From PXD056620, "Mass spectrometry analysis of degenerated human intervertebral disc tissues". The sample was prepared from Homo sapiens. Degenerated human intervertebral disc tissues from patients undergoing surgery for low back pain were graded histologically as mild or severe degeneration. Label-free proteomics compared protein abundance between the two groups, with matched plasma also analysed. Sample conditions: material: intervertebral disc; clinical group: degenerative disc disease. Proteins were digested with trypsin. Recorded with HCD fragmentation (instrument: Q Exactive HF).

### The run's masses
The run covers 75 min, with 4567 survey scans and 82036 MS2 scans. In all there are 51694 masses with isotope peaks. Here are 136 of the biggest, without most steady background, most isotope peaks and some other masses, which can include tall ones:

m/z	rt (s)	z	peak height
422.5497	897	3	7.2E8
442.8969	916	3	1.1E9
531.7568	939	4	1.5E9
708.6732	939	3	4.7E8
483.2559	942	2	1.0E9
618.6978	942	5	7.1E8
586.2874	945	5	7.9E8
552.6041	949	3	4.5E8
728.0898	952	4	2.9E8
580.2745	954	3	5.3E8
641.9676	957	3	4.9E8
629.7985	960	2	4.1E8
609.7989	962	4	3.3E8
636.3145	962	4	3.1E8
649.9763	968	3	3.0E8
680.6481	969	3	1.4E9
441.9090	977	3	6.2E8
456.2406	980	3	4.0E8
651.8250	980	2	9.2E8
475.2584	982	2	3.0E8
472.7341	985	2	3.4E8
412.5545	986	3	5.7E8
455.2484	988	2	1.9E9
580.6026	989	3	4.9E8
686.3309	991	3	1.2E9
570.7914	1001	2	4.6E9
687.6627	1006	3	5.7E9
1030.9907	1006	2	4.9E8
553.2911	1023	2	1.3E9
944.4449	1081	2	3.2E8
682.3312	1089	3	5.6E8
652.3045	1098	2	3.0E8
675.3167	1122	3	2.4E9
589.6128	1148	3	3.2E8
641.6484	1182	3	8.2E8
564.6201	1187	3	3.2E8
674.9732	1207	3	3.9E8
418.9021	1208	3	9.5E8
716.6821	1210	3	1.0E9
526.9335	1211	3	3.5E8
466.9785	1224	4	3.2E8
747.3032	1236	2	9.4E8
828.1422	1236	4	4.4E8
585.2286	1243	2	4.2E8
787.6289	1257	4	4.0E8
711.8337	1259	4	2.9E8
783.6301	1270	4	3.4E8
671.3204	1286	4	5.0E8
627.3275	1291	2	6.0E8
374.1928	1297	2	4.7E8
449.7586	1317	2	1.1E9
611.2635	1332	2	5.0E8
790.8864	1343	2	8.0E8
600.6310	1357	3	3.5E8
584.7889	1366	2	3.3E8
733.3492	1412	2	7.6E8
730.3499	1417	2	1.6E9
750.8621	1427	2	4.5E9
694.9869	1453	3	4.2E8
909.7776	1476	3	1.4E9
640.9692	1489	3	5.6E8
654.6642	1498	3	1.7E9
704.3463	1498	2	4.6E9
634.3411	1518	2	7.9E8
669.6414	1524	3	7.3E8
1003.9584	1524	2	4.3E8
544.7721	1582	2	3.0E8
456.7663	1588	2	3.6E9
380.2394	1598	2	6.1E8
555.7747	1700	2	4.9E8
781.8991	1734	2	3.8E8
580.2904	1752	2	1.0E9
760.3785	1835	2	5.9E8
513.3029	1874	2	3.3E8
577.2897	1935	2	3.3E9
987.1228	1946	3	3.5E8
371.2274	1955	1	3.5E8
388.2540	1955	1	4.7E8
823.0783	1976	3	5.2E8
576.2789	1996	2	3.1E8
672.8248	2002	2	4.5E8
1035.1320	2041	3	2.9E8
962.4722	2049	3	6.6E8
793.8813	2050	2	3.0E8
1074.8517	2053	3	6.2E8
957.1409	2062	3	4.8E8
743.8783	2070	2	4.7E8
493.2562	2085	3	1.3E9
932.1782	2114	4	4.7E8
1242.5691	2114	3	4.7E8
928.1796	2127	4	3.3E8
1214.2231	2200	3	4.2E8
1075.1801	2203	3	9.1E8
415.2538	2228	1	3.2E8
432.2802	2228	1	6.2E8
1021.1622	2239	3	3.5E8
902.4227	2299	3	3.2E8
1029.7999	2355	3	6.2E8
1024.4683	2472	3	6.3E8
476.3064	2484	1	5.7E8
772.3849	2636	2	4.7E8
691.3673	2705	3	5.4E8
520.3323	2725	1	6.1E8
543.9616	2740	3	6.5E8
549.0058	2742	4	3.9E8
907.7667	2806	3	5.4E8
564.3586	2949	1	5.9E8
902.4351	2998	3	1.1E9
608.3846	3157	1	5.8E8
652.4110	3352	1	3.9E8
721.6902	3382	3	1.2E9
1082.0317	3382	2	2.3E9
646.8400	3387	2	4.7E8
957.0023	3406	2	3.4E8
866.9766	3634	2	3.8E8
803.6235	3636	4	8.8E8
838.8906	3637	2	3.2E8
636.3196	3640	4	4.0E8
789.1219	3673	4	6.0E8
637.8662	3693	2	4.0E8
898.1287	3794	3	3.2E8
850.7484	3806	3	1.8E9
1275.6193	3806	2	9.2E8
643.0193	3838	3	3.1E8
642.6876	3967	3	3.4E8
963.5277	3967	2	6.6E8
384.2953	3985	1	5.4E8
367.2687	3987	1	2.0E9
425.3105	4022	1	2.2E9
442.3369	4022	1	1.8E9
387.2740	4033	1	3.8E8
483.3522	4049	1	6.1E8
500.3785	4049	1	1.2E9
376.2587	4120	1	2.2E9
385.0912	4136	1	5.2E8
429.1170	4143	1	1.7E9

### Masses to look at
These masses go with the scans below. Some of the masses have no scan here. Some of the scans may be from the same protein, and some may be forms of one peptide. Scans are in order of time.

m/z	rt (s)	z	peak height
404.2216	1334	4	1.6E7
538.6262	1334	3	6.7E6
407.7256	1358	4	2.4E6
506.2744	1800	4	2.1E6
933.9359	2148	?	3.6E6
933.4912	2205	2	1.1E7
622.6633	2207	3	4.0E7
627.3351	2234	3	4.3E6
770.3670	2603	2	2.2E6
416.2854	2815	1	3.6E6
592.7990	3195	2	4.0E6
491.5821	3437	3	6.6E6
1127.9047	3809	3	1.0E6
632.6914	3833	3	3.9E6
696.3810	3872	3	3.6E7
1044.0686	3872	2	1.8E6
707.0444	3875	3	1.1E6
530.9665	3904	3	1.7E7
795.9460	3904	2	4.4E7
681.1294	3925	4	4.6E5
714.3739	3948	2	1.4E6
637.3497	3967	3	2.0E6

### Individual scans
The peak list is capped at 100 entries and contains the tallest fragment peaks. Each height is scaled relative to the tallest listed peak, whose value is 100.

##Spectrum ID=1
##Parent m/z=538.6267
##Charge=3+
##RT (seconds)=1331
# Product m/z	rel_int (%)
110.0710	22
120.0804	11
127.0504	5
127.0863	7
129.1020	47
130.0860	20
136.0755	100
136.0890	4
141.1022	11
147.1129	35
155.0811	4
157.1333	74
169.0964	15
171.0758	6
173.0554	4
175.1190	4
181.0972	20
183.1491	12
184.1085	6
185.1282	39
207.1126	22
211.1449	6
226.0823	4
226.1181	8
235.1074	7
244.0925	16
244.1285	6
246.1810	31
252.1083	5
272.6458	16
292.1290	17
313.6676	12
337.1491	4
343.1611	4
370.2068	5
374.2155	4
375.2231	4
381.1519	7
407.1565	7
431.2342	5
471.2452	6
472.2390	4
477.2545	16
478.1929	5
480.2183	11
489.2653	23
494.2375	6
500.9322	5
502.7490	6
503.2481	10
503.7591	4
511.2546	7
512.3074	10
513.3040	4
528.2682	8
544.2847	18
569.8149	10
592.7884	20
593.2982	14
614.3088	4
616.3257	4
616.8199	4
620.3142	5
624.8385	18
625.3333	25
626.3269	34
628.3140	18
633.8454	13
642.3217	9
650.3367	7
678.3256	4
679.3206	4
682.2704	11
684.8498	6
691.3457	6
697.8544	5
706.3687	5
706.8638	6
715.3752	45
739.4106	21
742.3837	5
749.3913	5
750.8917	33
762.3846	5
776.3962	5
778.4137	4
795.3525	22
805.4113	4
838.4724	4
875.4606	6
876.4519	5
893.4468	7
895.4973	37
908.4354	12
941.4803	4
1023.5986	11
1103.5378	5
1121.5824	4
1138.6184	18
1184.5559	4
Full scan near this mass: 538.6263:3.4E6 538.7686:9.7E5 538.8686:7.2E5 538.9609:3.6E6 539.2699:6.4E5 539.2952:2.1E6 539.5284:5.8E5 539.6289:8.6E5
Assigned peaks: 147.1129: y1 +K | 246.1810: y2 +V | 375.2231: y3 +E | 489.2653: y4 +N | 626.3269: y5 +H | 313.6676: y5++ | 739.4106: y6 +L | 370.2068: y6++ | 838.4724: y7 +V | 895.4973: y8 +G | 1023.5986: y9 +K | 512.3074: y9++ | 1138.6184: y10 +D | 569.8149: y10++ | 633.8454: y11++ +Q | 715.3752: y12++ +Y | 477.2545: y12+++ | 750.8917: y13++ +A | 500.9322: y13+++ | 185.1282: b2 +LA | 776.3962: b7 | 875.4606: b8 +V | 684.8498: b12++ | 129.1020: y1-H2O | 130.0860: y1-NH3 | 472.2390: y4-NH3 | 1121.5824: y10-NH3 | 624.8385: y11-H2O++ | 625.3333: y11-NH3++ | 706.3687: y12-H2O++ | 706.8638: y12-NH3++ | 742.3837: y13-NH3++ | 157.1333: a2 | 207.1126: int(AY-CO) | 235.1074: int(AY) | 244.0925: int(QD) | 244.1285: int(DK) | 252.1083: int(HN) | 292.1290: int(YQ) | 343.1611: int(NEV) | 381.1519: int(HNE) | 407.1565: int(YQD) | 478.1929: int(AYQD) | 480.2183: int(HNEV) | 494.2375: int(LHNE) | 110.0710: Imm-H | 136.0755: Imm-Y
Proposed peptide: LAYQDKGVLHNEVK
Match confidence: almost certain
Source protein: Proteoglycan 4 (PRG4, Q92954)

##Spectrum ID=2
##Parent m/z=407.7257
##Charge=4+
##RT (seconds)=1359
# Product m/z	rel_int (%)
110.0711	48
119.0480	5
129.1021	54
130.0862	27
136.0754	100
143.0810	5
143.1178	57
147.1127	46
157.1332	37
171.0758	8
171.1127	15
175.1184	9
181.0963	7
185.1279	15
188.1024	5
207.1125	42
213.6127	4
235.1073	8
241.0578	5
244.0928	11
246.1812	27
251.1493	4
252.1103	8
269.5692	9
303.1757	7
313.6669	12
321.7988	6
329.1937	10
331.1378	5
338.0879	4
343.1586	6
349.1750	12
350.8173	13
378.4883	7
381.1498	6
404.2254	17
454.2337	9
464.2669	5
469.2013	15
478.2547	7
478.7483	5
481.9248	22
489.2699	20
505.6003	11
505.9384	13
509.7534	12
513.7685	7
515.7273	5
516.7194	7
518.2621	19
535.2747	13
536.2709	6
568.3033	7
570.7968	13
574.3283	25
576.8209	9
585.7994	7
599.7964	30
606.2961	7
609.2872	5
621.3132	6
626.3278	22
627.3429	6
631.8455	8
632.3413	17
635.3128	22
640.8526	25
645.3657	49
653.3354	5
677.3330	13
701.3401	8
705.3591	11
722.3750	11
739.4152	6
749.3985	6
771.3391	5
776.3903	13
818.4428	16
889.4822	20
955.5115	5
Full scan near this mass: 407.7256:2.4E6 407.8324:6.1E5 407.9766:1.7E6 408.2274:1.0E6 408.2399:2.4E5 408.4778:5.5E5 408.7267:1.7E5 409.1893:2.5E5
Assigned peaks: no ion series assigned
Proposed peptide: none found

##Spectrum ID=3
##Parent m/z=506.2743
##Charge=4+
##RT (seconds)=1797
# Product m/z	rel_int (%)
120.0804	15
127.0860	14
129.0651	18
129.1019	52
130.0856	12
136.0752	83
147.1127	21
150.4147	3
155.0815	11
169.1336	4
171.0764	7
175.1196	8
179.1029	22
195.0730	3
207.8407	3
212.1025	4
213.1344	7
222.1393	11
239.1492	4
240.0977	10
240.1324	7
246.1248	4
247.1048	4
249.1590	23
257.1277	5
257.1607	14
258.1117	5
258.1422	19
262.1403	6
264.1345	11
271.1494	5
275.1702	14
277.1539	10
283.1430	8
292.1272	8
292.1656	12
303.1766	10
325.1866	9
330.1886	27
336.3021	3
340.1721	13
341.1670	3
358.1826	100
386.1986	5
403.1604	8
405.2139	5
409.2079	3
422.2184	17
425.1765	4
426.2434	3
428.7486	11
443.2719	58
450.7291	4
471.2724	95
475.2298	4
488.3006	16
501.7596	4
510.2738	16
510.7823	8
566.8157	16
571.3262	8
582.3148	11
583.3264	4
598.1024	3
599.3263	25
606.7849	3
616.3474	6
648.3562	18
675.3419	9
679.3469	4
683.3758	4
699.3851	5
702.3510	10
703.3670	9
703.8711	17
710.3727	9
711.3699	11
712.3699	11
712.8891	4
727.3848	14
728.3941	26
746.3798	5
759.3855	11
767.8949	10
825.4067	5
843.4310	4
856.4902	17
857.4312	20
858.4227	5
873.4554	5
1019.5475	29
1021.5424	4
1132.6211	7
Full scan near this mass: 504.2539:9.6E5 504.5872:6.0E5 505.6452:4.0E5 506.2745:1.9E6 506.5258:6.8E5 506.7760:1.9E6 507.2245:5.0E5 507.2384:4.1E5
Assigned peaks: 147.1127: y1 +K | 275.1702: y2 +Q | 728.3941: y6 | 856.4902: y7 +K | 428.7486: y7++ | 1019.5475: y8 +Y | 510.2738: y8++ | 1132.6211: y9 +I | 566.8157: y9++ | 648.3562: y10++ +Y | 712.3699: y11++ +Q | 271.1494: b3 +RGG | 358.1826: b4 +S | 471.2724: b5 +I | 599.3263: b6 +Q | 727.3848: b7 +Q | 129.1019: y1-H2O | 130.0856: y1-NH3 | 257.1607: y2-H2O | 258.1422: y2-NH3 | 582.3148: y5-H2O | 710.3727: y6-H2O | 711.3699: y6-NH3 | 501.7596: y8-NH3++ | 703.8711: y11-NH3++ | 340.1721: b4-H2O | 703.3670: b12-NH3++ | 767.8949: b13-NH3++ | 330.1886: a4 | 443.2719: a5 | 571.3262: a6 | 699.3851: a7 | 249.1590: int(YI-CO) | 264.1345: int(QY-CO) | 277.1539: int(YI) | 292.1272: int(QY) | 292.1656: int(YK) | 325.1866: int(PVQ) | 405.2139: int(QYI) | 136.0752: Imm-Y
Proposed peptide: RGGSIQQYIYKQEPVQK
Match confidence: almost certain
Source protein: Proteoglycan 4 (PRG4, Q92954)

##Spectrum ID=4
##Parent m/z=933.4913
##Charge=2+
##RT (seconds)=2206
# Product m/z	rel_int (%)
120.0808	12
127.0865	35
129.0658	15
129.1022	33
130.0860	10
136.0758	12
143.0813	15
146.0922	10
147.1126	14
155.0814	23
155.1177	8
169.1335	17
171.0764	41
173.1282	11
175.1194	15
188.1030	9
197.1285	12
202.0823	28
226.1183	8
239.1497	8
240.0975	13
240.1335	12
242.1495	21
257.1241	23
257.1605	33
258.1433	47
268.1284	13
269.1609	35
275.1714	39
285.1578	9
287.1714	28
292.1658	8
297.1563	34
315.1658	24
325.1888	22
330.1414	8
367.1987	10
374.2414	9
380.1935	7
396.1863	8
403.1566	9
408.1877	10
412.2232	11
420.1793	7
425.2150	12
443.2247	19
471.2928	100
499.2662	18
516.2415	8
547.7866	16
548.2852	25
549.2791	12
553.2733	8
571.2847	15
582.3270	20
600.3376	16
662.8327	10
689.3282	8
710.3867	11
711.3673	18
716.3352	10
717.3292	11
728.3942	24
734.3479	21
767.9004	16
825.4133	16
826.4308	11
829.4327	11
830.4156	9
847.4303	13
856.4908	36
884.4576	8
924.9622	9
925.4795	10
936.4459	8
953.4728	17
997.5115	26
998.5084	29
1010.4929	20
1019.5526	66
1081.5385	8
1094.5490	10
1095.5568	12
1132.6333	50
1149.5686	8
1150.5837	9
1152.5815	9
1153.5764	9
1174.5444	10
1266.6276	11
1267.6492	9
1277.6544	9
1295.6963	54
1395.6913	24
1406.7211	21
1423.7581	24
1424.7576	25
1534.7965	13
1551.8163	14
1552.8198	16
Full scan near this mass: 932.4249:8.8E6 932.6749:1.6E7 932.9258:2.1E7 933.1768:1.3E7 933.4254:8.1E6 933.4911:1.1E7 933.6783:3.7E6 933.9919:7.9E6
Against scan 3, this peptide measures about 156.10 Da lighter. The peaks in common include scan 3's y1, y2, y6, y7, y8 and y9. Shifted by that mass: scan 3's b4 to 202.0823 (b3 here), b5 to 315.1658 (b4 here), b6 to 443.2247 (b5 here), b7 to 571.2847 (b6 here).
Assigned peaks: 147.1126: y1 +K | 275.1714: y2 +Q | 374.2414: y3 +V | 471.2928: y4 +P | 600.3376: y5 +E | 728.3942: y6 +Q | 856.4908: y7 +K | 1019.5526: y8 +Y | 1132.6333: y9 +I | 1295.6963: y10 +Y | 1423.7581: y11 +Q | 1551.8163: y12 +Q | 202.0823: b3 +GGS | 315.1658: b4 +I | 443.2247: b5 +Q | 571.2847: b6 +Q | 734.3479: b7 +Y | 847.4303: b8 +I | 1010.4929: b9 +Y | 1395.6913: b12 +KQE | 129.1022: y1-H2O | 130.0860: y1-NH3 | 257.1605: y2-H2O | 258.1433: y2-NH3 | 582.3270: y5-H2O | 710.3867: y6-H2O | 711.3673: y6-NH3 | 1406.7211: y11-NH3 | 1534.7965: y12-NH3 | 767.9004: y12-NH3++ | 297.1563: b4-H2O | 425.2150: b5-H2O | 553.2733: b6-H2O | 716.3352: b7-H2O | 287.1714: a4 | 169.1335: int(PV-CO) | 197.1285: int(PV) | 242.1495: int(IQ) | 257.1241: int(QQ) | 292.1658: int(YK) | 325.1888: int(PVQ) | 136.0758: Imm-Y | 1424.7576: y11 M+1 | 1552.8198: y12 M+1
Proposed peptide: GGSIQQYIYKQEPVQK
Match confidence: almost certain
Source protein: Proteoglycan 4 (PRG4, Q92954)

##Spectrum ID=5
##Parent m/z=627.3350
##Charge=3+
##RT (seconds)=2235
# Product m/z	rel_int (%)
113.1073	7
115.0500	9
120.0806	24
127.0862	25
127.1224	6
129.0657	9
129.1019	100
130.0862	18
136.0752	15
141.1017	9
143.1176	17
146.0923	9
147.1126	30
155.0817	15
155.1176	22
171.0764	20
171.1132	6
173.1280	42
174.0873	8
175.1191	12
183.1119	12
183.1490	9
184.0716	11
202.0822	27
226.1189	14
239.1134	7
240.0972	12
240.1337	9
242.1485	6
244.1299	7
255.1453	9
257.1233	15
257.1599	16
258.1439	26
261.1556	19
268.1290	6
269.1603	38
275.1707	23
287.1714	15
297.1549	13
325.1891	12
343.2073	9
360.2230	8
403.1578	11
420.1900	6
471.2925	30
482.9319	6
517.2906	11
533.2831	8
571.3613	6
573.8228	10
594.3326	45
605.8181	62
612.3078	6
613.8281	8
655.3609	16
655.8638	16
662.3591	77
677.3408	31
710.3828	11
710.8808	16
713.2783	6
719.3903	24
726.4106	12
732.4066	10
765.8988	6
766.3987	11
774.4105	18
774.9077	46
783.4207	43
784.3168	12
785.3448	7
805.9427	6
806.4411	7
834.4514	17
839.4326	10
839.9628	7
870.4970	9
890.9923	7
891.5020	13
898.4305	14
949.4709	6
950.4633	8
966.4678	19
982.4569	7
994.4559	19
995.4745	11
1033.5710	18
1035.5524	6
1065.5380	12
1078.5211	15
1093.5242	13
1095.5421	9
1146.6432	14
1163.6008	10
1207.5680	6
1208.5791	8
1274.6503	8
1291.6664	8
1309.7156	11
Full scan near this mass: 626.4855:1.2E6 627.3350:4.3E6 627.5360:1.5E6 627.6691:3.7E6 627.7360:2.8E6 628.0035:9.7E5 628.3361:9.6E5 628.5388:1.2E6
Compared with scan 4, the neutral mass is about 14.02 Da heavier. The peaks in common include scan 4's b3, y1, y2 and y4. Moved by the same mass: scan 4's y7 to 870.4970, y8 to 1033.5710, y9 to 1146.6432, y10 to 1309.7156.
Assigned peaks: 147.1126: y1 +K | 275.1707: y2 +Q | 471.2925: y4 +PV | 870.4970: y7 +K(+14.02)QE | 1033.5710: y8 +Y | 517.2906: y8++ | 1146.6432: y9 +I | 573.8228: y9++ | 1309.7156: y10 +Y | 655.3609: y10++ | 719.3903: y11++ +Q | 783.4207: y12++ +Q | 839.9628: y13++ +I | 115.0500: b2 +GG | 202.0822: b3 +S | 129.1019: y1-H2O | 130.0862: y1-NH3 | 257.1599: y2-H2O | 258.1439: y2-NH3 | 710.3828: y6-H2O | 710.8808: y11-NH3++ | 774.4105: y12-H2O++ | 774.9077: y12-NH3++ | 184.0716: b3-H2O | 297.1549: b4-H2O | 174.0873: a3 | 325.1891: int(PVQ) | 420.1900: int(QQY) | 136.0752: Imm-Y | 655.8638: y10++ M+1
Proposed peptide: GGSIQQYIYK(+14.02)QEPVQK
Match confidence: highly likely
Source protein: Proteoglycan 4 (PRG4, Q92954)

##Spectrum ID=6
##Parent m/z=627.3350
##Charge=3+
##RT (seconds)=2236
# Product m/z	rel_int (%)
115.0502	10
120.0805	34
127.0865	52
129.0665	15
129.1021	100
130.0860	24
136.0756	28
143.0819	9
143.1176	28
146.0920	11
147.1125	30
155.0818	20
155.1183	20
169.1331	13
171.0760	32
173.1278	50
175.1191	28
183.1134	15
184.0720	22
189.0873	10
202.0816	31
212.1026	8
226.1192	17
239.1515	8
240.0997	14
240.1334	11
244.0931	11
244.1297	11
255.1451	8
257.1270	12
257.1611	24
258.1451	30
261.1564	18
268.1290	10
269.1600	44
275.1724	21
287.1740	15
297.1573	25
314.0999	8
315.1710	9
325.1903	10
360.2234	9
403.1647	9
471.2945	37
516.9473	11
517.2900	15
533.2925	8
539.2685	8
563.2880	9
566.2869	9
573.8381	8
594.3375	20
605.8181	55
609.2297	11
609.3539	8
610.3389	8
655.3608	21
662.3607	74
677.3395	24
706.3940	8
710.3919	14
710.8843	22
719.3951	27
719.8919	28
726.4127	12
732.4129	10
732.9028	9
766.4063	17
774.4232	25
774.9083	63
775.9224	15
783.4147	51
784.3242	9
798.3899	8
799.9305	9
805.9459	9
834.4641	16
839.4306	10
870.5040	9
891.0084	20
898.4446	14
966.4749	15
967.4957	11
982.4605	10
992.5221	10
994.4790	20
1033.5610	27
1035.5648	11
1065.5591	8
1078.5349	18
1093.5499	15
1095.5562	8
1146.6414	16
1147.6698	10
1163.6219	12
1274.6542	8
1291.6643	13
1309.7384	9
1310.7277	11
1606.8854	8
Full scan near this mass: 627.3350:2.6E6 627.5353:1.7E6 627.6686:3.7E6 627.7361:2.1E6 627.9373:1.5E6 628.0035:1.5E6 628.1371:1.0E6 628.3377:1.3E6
The same precursor as scan 5 and at about the same time. The peaks in common include scan 5's y7, y8, y8++, y9, y10, y10++, y11++ and y12++.
Assigned peaks: 147.1125: y1 +K | 275.1724: y2 +Q | 471.2945: y4 +PV | 870.5040: y7 +K(+14.02)QE | 1033.5610: y8 +Y | 517.2900: y8++ | 1146.6414: y9 +I | 573.8381: y9++ | 1309.7384: y10 +Y | 655.3608: y10++ | 719.3951: y11++ +Q | 783.4147: y12++ +Q | 115.0502: b2 +GG | 202.0816: b3 +S | 315.1710: b4 +I | 129.1021: y1-H2O | 130.0860: y1-NH3 | 257.1611: y2-H2O | 258.1451: y2-NH3 | 710.3919: y6-H2O | 710.8843: y11-NH3++ | 774.4232: y12-H2O++ | 774.9083: y12-NH3++ | 184.0720: b3-H2O | 297.1573: b4-H2O | 287.1740: a4 | 136.0756: Imm-Y | 719.8919: y11++ M+1
Proposed peptide: GGSIQQYIYK(+14.02)QEPVQK
Match confidence: highly likely
Source protein: Proteoglycan 4 (PRG4, Q92954)

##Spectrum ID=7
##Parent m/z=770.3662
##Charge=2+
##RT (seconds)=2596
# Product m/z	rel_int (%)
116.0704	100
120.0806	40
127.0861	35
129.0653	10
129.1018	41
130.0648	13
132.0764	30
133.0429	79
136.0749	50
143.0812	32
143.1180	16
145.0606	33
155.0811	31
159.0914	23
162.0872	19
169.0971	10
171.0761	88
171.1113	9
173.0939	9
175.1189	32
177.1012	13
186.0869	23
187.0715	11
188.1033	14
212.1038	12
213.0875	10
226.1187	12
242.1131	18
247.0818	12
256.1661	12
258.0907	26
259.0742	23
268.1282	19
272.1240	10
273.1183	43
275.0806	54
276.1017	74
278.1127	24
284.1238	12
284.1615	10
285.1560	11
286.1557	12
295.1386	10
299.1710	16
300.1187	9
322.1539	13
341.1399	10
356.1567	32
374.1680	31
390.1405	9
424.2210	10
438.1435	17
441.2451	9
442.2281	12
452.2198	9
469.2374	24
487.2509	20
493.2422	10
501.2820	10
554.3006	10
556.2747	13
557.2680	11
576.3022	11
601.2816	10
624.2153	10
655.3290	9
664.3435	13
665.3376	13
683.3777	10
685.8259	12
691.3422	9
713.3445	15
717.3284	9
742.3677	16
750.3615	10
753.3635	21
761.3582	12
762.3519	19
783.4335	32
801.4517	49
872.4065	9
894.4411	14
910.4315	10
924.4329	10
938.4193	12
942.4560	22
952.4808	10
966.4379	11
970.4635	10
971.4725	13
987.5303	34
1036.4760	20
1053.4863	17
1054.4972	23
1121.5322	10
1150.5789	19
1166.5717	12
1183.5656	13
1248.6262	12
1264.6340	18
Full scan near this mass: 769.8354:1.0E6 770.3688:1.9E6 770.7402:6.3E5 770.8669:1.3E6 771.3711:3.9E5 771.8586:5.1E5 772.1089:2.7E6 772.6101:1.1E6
Assigned peaks: 116.0704: y1 +P | 276.1017: y2 +C(+57.02) | 390.1405: y3 +N | 966.4379: y7 | 1053.4863: y8 +S | 1166.5717: y9 +L | 145.0606: b2 +SG | 273.1183: b3 +Q | 374.1680: b4 +T | 487.2509: b5 +L | 801.4517: b8 +SKV | 987.5303: b9 +W | 1150.5789: b10 +Y | 1264.6340: b11 +N | 258.0907: y2-H2O | 1036.4760: y8-NH3 | 356.1567: b4-H2O | 469.2374: b5-H2O | 556.2747: b6-H2O | 783.4335: b8-H2O | 761.3582: p-H2O++ | 438.1435: int(YNC(+57.02)) | 501.2820: int(SKVW) | 133.0429: Imm-C(cam) | 136.0749: Imm-Y | 159.0914: Imm-W | 1054.4972: y8 M+1
Proposed peptide: SGQTLSKVWYNC(+57.02)P
Match confidence: almost certain
Source protein: Proteoglycan 4 (PRG4, Q92954)

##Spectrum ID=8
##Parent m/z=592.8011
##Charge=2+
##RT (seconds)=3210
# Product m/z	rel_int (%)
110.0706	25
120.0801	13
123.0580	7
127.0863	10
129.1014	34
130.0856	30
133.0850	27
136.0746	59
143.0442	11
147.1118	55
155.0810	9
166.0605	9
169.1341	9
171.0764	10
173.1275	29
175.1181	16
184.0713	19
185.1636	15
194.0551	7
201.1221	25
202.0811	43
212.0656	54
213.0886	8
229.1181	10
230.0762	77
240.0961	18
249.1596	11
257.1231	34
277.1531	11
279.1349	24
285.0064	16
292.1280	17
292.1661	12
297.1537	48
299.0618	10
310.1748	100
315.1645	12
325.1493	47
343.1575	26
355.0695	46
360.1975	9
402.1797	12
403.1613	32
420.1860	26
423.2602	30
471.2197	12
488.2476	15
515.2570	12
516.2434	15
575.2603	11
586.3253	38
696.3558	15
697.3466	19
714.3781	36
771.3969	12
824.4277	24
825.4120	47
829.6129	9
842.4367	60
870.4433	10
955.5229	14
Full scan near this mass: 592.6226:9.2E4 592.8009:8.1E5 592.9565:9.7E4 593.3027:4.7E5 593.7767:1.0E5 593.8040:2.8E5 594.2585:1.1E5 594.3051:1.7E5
Assigned peaks: 147.1118: y1 +K | 310.1748: y2 +Y | 423.2602: y3 +I | 586.3253: y4 +Y | 714.3781: y5 +Q | 842.4367: y6 +Q | 955.5229: y7 +I | 143.0442: b2 +(+27.99)-GG | 230.0762: b3 +S | 343.1575: b4 +I | 471.2197: b5 +Q | 129.1014: y1-H2O | 130.0856: y1-NH3 | 292.1661: y2-H2O | 697.3466: y5-NH3 | 825.4120: y6-NH3 | 212.0656: b3-H2O | 325.1493: b4-H2O | 202.0811: a3 | 315.1645: a4 | 173.1275: int(SI-CO) | 201.1221: int(SI) | 249.1596: int(YI-CO) | 257.1231: int(QQ) | 277.1531: int(YI) | 292.1280: int(QY) | 420.1860: int(QQY) | 136.0746: Imm-Y
Proposed peptide: (+27.99)-GGSIQQYIYK
Match confidence: highly likely
Source protein: Proteoglycan 4 (PRG4, Q92954)

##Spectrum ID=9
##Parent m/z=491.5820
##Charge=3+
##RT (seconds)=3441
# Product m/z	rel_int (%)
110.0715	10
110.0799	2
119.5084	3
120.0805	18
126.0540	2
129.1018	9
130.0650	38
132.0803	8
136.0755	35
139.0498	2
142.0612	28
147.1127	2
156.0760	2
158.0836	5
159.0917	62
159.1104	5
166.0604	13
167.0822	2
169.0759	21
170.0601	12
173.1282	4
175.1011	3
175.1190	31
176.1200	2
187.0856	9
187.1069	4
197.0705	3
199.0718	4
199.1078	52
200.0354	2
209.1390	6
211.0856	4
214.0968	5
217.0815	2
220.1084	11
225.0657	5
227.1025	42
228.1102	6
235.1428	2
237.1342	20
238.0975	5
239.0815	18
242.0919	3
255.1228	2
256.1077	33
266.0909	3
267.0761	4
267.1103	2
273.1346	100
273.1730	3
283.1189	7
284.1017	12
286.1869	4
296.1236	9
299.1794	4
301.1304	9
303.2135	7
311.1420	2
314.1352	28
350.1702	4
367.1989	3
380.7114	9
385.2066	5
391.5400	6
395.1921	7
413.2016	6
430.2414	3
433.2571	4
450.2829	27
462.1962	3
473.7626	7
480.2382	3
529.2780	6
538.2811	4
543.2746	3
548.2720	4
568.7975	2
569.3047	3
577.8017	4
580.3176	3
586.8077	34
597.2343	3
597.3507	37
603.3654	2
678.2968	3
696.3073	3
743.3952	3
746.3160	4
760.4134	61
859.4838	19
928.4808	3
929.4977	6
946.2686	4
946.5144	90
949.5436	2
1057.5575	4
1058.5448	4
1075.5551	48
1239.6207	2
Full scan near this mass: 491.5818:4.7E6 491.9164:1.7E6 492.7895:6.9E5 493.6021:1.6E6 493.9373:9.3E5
Assigned peaks: 175.1190: y1 +R | 303.2135: y2 +K | 450.2829: y3 +F | 597.3507: y4 +F | 299.1794: y4++ | 760.4134: y5 +Y | 380.7114: y5++ | 859.4838: y6 +V | 430.2414: y6++ | 946.5144: y7 +S | 473.7626: y7++ | 1075.5551: y8 +E | 538.2811: y8++ | 586.8077: y9++ +P | 391.5400: y9+++ | 301.1304: b2 +NW | 286.1869: y2-NH3 | 433.2571: y3-NH3 | 580.3176: y4-NH3 | 743.3952: y5-NH3 | 529.2780: y8-H2O++ | 577.8017: y9-H2O++ | 283.1189: b2-H2O | 284.1017: b2-NH3 | 597.2343: b5-NH3 | 273.1346: a2 | 187.1069: int(SV) | 199.0718: int(ES-H2O) | 199.1078: int(PE-CO) | 217.0815: int(ES) | 227.1025: int(PE) | 296.1236: int(PES-H2O) | 314.1352: int(PES) | 350.1702: int(SVY) | 413.2016: int(PESV) | 120.0805: Imm-F | 136.0755: Imm-Y | 159.0917: Imm-W | 176.1200: y1 M+1
Proposed peptide: NWPESVYFFKR
Match confidence: almost certain
Source protein: Proteoglycan 4 (PRG4, Q92954)

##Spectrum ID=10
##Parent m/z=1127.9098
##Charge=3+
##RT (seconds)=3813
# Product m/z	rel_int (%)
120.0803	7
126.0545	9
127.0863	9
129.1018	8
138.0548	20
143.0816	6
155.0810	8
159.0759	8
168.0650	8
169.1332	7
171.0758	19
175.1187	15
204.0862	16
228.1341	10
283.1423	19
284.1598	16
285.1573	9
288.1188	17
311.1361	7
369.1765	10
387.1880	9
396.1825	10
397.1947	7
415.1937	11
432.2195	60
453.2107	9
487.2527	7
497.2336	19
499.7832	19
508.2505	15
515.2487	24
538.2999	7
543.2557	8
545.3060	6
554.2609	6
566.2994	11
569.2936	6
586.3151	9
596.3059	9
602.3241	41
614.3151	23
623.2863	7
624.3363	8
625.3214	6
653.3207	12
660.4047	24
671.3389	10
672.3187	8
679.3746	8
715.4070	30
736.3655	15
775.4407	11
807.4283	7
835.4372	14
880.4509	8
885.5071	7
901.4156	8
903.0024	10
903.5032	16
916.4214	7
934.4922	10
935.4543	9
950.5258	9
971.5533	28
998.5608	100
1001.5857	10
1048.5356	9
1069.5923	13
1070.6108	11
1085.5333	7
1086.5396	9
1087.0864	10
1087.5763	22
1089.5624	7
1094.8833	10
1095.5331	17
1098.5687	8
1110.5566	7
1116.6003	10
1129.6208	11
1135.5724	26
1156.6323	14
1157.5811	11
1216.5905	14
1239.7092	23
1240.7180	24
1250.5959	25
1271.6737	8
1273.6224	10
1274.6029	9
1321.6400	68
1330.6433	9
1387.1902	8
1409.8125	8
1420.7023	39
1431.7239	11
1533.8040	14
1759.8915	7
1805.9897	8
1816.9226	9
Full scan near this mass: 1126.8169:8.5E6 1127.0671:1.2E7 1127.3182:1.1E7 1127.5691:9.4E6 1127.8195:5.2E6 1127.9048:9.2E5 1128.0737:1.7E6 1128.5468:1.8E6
Assigned peaks: 175.1187: y1 +R | 660.4047: y6 | 775.4407: y7 +D | 971.5533: y9 +PV | 1271.6737: y12 +N(+0.98)GK | 1431.7239: y13 +C(+57.02) | 1759.8915: y16 +TNI | 880.4509: y16++ | 1216.5905: y22++ | 1273.6224: y23++ +N | 1094.8833: y30+++ | 497.2336: b5 | 950.5258: b9 | 1321.6400: y24-NH3++ | 169.1332: a2 | 284.1598: a3
Proposed peptide: VPN(+0.98)QGIIINPMLSDETNIC(+57.02)N(+0.98)GKPVDGLTTLR
Match confidence: about even
Alternatives: VPNQGIIIN(+0.98)PMLSDETNIC(+57.02)N(+0.98)GKPVDGLTTLR (less likely); VPNQ(+0.98)GIIINPMLSDETNIC(+57.02)N(+0.98)GKPVDGLTTLR (less likely)
Source protein: Proteoglycan 4 (PRG4, Q92954)

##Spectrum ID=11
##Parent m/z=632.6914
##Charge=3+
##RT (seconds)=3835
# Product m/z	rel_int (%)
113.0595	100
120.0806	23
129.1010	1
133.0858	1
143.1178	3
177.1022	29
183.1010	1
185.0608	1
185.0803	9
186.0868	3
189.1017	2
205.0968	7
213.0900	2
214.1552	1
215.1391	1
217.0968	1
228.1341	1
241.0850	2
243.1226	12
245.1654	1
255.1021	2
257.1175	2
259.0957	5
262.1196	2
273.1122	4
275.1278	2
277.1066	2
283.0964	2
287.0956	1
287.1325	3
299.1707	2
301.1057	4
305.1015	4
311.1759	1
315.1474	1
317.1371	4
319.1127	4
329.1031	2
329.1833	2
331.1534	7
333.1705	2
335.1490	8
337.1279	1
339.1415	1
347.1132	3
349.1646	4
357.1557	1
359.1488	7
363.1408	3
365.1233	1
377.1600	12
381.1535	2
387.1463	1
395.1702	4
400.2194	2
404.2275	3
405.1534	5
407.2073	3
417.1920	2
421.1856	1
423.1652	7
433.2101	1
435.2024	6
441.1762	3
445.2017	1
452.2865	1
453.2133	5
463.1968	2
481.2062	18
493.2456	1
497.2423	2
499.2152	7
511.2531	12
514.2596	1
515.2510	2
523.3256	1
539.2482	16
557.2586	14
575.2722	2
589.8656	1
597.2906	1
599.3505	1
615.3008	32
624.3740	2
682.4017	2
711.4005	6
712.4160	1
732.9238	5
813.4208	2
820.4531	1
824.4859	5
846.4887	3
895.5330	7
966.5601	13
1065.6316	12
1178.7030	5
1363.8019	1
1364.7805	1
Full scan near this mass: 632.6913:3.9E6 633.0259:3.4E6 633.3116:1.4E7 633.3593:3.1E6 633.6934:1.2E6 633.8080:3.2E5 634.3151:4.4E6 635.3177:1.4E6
Assigned peaks: 452.2865: y3 +K(+14.02)YK | 523.3256: y4 +A | 624.3740: y5 +T | 711.4005: y6 +S | 824.4859: y7 +L | 895.5330: y8 +A | 966.5601: y9 +A | 1065.6316: y10 +V | 1178.7030: y11 +I | 589.8656: y11++ | 1363.8019: y13 +GQ | 682.4017: y13++ | 732.9238: y14++ +T | 846.4887: y17++ +GGL | 205.0968: b2 +GF | 262.1196: b3 +G | 129.1010: y1-H2O | 404.2275: y7-NH3++ | 813.4208: b9-H2O | 177.1022: a2 | 228.1341: int(GGL) | 299.1707: int(GQI) | 329.1833: int(GGLT) | 400.2194: int(LTGQ) | 120.0806: Imm-F
Proposed peptide: GFGGLTGQIVAALSTAK(+14.02)YK
Match confidence: more likely than not
Alternatives: GFGGLTGQIVAALSTAKYK(+14.02) (less likely)
Source protein: Proteoglycan 4 (PRG4, Q92954)

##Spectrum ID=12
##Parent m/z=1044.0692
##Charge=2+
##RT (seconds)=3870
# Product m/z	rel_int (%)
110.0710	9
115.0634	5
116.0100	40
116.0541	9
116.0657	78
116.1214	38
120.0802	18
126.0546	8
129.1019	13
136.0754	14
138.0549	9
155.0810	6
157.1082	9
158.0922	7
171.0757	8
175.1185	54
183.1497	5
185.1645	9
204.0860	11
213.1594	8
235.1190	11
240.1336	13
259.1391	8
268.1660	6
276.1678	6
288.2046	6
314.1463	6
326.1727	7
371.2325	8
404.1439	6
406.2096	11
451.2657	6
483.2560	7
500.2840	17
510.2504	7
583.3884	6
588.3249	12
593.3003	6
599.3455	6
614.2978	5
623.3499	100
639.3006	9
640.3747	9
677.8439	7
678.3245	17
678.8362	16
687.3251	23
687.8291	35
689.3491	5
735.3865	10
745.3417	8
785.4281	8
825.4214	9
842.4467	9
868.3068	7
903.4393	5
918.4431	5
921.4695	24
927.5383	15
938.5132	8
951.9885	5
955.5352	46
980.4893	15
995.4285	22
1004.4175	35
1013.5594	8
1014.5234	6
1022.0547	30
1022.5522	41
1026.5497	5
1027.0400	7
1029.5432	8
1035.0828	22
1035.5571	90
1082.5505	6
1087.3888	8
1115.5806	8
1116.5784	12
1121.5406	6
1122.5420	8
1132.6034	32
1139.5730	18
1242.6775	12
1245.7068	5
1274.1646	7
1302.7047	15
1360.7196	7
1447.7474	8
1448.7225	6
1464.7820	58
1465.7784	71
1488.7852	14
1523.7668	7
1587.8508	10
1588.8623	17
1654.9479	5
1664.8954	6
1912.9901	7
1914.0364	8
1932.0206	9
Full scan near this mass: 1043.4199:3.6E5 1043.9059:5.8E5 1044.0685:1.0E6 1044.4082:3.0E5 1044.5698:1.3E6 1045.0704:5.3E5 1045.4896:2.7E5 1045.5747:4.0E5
Assigned peaks: 175.1185: y1 +R | 276.1678: y2 +T | 623.3499: y5 +TVF | 1035.5571: y9 | 1132.6034: y10 +P | 1302.7047: y12 +GI | 1488.7852: y13 +W | 1587.8508: y14 +V | 500.2840: b4 | 599.3455: b5 +V | 785.4281: b6 +W | 842.4467: b7 +G | 955.5352: b8 +I | 1464.7820: b13 | 1664.8954: b15 +TV | 157.1082: y1-H2O | 158.0922: y1-NH3 | 259.1391: y2-NH3 | 406.2096: y3-NH3 | 1115.5806: y10-NH3 | 483.2560: b4-NH3 | 825.4214: b7-NH3 | 938.5132: b8-NH3 | 1447.7474: b13-NH3 | 927.5383: a8 | 268.1660: int(GIP) | 326.1727: int(PID) | 120.0802: Imm-F | 1465.7784: b13 M+1 | 1588.8623: y14 M+1
Proposed peptide: RITEVWGIPSPIDTVFTR
Match confidence: almost certain
Source protein: Proteoglycan 4 (PRG4, Q92954)

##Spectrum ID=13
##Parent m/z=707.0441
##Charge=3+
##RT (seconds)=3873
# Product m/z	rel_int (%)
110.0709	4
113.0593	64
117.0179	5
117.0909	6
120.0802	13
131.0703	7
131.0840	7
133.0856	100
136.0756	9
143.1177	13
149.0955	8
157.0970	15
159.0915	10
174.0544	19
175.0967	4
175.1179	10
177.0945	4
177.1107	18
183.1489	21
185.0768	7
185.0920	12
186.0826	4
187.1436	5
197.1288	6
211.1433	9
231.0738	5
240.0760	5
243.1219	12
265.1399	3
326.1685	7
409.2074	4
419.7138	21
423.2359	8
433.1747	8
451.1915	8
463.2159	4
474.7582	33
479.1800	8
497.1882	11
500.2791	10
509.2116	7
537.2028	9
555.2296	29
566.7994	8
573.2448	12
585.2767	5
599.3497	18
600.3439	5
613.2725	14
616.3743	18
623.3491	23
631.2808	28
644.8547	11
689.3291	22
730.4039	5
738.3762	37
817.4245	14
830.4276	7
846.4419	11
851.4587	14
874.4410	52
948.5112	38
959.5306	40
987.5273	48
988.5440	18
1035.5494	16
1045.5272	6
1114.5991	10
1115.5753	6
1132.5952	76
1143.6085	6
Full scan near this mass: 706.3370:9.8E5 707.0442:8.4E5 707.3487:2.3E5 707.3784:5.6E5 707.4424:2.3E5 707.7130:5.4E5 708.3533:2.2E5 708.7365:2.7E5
Relative to scan 12, the neutral mass is about 31.99 Da heavier. Shared peaks include scan 12's b4, b5, y1, y5, y9 and y10. Moved by the same mass: scan 12's b6 to 817.4245, b7 to 874.4410, b8 to 987.5273.
Assigned peaks: 175.1179: y1 +R | 423.2359: y3 +FT | 623.3491: y5 +TV | 738.3762: y6 +D | 851.4587: y7 +I | 948.5112: y8 +P | 474.7582: y8++ | 1035.5494: y9 +S | 1132.5952: y10 +P | 566.7994: y10++ | 500.2791: b4 | 599.3497: b5 +V | 817.4245: b6 +W(+31.99) | 409.2074: b6++ | 874.4410: b7 +G | 987.5273: b8 +I | 1114.5991: y10-H2O | 1115.5753: y10-NH3 | 846.4419: a7 | 959.5306: a8 | 326.1685: int(PID) | 463.2159: int(DTVF) | 120.0802: Imm-F | 159.0915: Imm-W
Proposed peptide: RITEVW(+31.99)GIPSPIDTVFTR
Match confidence: highly likely
Source protein: Proteoglycan 4 (PRG4, Q92954)

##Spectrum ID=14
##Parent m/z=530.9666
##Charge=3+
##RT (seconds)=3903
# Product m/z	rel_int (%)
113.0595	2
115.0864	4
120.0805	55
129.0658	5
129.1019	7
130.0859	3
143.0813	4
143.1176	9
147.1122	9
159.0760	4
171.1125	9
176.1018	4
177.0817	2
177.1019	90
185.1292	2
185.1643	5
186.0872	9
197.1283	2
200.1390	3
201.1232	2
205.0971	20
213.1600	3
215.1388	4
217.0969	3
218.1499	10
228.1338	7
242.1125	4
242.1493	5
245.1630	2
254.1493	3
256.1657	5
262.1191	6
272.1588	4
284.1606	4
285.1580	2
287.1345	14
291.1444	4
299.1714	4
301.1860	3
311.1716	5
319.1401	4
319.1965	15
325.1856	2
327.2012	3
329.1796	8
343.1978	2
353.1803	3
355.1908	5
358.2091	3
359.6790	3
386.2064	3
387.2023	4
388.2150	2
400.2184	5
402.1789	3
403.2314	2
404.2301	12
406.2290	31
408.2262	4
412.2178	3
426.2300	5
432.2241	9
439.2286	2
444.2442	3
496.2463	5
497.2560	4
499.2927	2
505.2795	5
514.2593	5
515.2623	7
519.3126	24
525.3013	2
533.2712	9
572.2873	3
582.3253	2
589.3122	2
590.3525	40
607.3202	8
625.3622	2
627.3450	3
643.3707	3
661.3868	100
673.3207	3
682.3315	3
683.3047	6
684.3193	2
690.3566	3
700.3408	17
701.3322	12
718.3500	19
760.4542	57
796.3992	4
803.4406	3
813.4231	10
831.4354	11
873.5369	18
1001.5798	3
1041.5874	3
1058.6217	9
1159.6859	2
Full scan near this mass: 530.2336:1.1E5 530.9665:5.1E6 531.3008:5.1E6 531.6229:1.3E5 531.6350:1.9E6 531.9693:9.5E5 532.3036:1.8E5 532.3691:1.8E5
Assigned peaks: 147.1122: y1 +K | 218.1499: y2 +A | 319.1965: y3 +T | 406.2290: y4 +S | 519.3126: y5 +L | 590.3525: y6 +A | 661.3868: y7 +A | 760.4542: y8 +V | 873.5369: y9 +I | 1058.6217: y11 +GQ | 205.0971: b2 +GF | 262.1191: b3 +G | 319.1401: b4 +G | 432.2241: b5 +L | 533.2712: b6 +T | 718.3500: b8 +GQ | 831.4354: b9 +I | 129.1019: y1-H2O | 130.0859: y1-NH3 | 200.1390: y2-H2O | 201.1232: y2-NH3 | 301.1860: y3-H2O | 388.2150: y4-H2O | 643.3707: y7-H2O | 1041.5874: y11-NH3 | 515.2623: b6-H2O | 572.2873: b7-H2O | 700.3408: b8-H2O | 813.4231: b9-H2O | 177.1019: a2 | 291.1444: a4 | 404.2301: a5 | 505.2795: a6 | 690.3566: a8 | 803.4406: a9 | 115.0864: int(AA-CO) | 143.0813: int(AA) | 143.1176: int(GL-CO) | 159.0760: int(TG) | 171.1125: int(GL) | 185.1292: int(AL) | 185.1643: int(IV-CO) | 186.0872: int(GQ) | 197.1283: int(LT-H2O) | 213.1600: int(IV) | 215.1388: int(LT) | 228.1338: int(GGL) | 242.1493: int(QI) | 254.1493: int(GLT-H2O) | 256.1657: int(AAL) | 272.1588: int(GLT) | 287.1345: int(TGQ) | 299.1714: int(GQI) | 329.1796: int(GGLT) | 343.1978: int(AALS) | 400.2184: int(LTGQ) | 120.0805: Imm-F
Proposed peptide: GFGGLTGQIVAALSTAK
Match confidence: almost certain
Source protein: Proteoglycan 4 (PRG4, Q92954)

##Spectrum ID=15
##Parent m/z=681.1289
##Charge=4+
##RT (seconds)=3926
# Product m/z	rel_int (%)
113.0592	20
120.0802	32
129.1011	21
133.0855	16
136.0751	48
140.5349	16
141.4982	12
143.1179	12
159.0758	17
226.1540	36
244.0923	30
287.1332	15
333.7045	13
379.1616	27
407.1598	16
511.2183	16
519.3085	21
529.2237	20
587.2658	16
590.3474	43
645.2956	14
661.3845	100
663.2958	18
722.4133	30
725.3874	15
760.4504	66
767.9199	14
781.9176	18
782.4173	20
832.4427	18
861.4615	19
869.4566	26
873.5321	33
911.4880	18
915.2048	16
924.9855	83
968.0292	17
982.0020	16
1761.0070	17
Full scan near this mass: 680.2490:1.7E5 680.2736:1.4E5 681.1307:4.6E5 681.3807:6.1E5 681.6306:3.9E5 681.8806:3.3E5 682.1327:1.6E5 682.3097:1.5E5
Assigned peaks: 519.3085: y5 | 590.3474: y6 +A | 661.3845: y7 +A | 760.4504: y8 +V | 873.5321: y9 +I | 244.0923: b3 +DAG | 407.1598: b4 +Y | 725.3874: b14++ | 781.9176: b15++ +L | 832.4427: b16++ +T | 924.9855: b18++ +GQ | 129.1011: y1-H2O | 159.0758: a2 | 379.1616: a4 | 287.1332: int(TGQ) | 120.0802: Imm-F | 136.0751: Imm-Y | 782.4173: b15++ M+1
Proposed peptide: DAGYPK(+14.02)PIFKGFGGLTGQIVAALSTAK
Match confidence: less likely
Alternatives: DAGYPKPIFK(+14.02)GFGGLTGQIVAALSTAK (less likely)
Source protein: Proteoglycan 4 (PRG4, Q92954), if the peptide is right

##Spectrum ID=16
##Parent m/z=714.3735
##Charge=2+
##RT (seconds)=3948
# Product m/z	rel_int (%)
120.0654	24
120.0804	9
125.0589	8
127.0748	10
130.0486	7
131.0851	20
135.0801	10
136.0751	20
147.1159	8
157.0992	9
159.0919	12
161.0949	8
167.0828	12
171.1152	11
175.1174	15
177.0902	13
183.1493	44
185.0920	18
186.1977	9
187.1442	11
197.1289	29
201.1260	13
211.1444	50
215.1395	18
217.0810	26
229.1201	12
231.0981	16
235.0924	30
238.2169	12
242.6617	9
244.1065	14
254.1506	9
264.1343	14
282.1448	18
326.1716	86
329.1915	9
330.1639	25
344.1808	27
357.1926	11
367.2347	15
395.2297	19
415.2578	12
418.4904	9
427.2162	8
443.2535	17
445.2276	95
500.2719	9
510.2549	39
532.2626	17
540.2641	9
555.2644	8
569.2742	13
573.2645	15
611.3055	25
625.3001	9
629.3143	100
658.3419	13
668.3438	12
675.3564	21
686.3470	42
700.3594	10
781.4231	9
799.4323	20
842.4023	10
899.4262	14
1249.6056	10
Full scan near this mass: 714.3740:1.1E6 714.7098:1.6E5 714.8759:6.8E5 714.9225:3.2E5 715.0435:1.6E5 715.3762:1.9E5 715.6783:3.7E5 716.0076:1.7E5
Assigned peaks: 120.0654: y1 +T | 235.0924: y2 +D | 445.2276: y4 +PI | 532.2626: y5 +S | 629.3143: y6 +P | 215.1395: b2 +IT | 344.1808: b3 +E | 443.2535: b4 +V | 686.3470: b6 +WG | 799.4323: b7 +I | 217.0810: y2-H2O | 330.1639: y3-H2O | 427.2162: y4-H2O | 611.3055: y6-H2O | 197.1289: b2-H2O | 326.1716: b3-H2O | 668.3438: b6-H2O | 781.4231: b7-H2O | 187.1442: a2 | 415.2578: a4 | 167.0828: int(PS-H2O) | 183.1493: int(IP-CO) | 185.0920: int(PS) | 211.1444: int(IP) | 229.1201: int(EV) | 231.0981: int(TE) | 244.1065: int(WG) | 264.1343: int(PSP-H2O) | 282.1448: int(PSP) | 357.1926: int(WGI) | 395.2297: int(IPSP) | 510.2549: int(PSPID) | 159.0919: Imm-W
Proposed peptide: ITEVWGIPSPIDT
Match confidence: highly likely
Alternatives: ITEVGWIPSPIDT (less likely)
Source protein: Proteoglycan 4 (PRG4, Q92954)

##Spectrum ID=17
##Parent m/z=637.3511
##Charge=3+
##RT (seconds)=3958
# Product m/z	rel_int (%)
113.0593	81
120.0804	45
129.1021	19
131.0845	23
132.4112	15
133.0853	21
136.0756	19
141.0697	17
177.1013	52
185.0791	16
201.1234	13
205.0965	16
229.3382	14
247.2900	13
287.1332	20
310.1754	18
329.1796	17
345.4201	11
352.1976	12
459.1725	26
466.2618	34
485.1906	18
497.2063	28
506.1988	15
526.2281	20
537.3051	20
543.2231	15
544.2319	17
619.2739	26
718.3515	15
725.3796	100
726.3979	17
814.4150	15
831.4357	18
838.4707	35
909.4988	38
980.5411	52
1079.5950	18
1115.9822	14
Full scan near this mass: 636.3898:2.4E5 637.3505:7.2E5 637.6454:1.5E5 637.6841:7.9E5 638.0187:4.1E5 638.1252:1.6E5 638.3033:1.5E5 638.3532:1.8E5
Against scan 14, this peptide measures about 319.15 Da heavier. Recurring here: scan 14's b2, b8 and b9. Moved by the same mass: scan 14's y1 to 466.2618 (y3 here), y2 to 537.3051 (y4 here), y4 to 725.3796 (y6 here), y5 to 838.4707 (y7 here), y6 to 909.4988 (y8 here).
Assigned peaks: 310.1754: y2 +YK | 466.2618: y3 +K(+27.99) | 537.3051: y4 +A | 725.3796: y6 +ST | 838.4707: y7 +L | 909.4988: y8 +A | 980.5411: y9 +A | 1079.5950: y10 +V | 205.0965: b2 +GF | 718.3515: b8 | 831.4357: b9 +I | 129.1021: y1-H2O | 814.4150: b9-NH3 | 177.1013: a2 | 201.1234: int(LS) | 287.1332: int(TGQ) | 329.1796: int(TAK(+27.99)) | 120.0804: Imm-F | 136.0756: Imm-Y
Proposed peptide: GFGGLTGQIVAALSTAK(+27.99)YK
Match confidence: highly likely
Source protein: Proteoglycan 4 (PRG4, Q92954)

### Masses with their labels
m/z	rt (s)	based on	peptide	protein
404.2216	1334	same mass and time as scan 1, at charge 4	LAYQDKGVLHNEVK	PRG4
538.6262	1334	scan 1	LAYQDKGVLHNEVK	PRG4
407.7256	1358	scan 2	unknown	-
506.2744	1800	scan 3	RGGSIQQYIYKQEPVQK	PRG4
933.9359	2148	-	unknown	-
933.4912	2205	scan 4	GGSIQQYIYKQEPVQK	PRG4
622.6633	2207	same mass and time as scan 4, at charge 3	GGSIQQYIYKQEPVQK	PRG4
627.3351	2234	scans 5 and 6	GGSIQQYIYK(+14.02)QEPVQK	PRG4
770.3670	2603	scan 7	SGQTLSKVWYNC(+57.02)P	PRG4
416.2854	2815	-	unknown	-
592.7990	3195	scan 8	(+27.99)-GGSIQQYIYK	PRG4
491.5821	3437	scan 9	NWPESVYFFKR	PRG4
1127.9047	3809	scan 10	VPN(+0.98)QGIIINPMLSDETNIC(+57.02)N(+0.98)GKPVDGLTTLR (site uncertain)	PRG4
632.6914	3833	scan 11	GFGGLTGQIVAALSTAK(+14.02)YK (site uncertain)	PRG4
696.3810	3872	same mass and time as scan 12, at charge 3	RITEVWGIPSPIDTVFTR	PRG4
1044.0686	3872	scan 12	RITEVWGIPSPIDTVFTR	PRG4
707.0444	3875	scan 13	RITEVW(+31.99)GIPSPIDTVFTR	PRG4
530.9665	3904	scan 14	GFGGLTGQIVAALSTAK	PRG4
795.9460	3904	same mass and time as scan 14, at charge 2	GFGGLTGQIVAALSTAK	PRG4
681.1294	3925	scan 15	DAGYPK(+14.02)PIFKGFGGLTGQIVAALSTAK (only a guess)	PRG4, if the peptide is right
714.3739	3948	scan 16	ITEVWGIPSPIDT	PRG4
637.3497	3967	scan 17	GFGGLTGQIVAALSTAK(+27.99)YK	PRG4

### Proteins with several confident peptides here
- Scans 1, 3, 4, 5, 6, 7, 8, 9, 10, 11, 12, 13, 14, 16 and 17: 11 peptides of Proteoglycan 4 (PRG4, Q92954). These scans cover residues 1128-1158, 1184-1201, 1235-1280, 1325-1338 and 1392-1404 of its 1404 residues. Scan 15 may belong here too.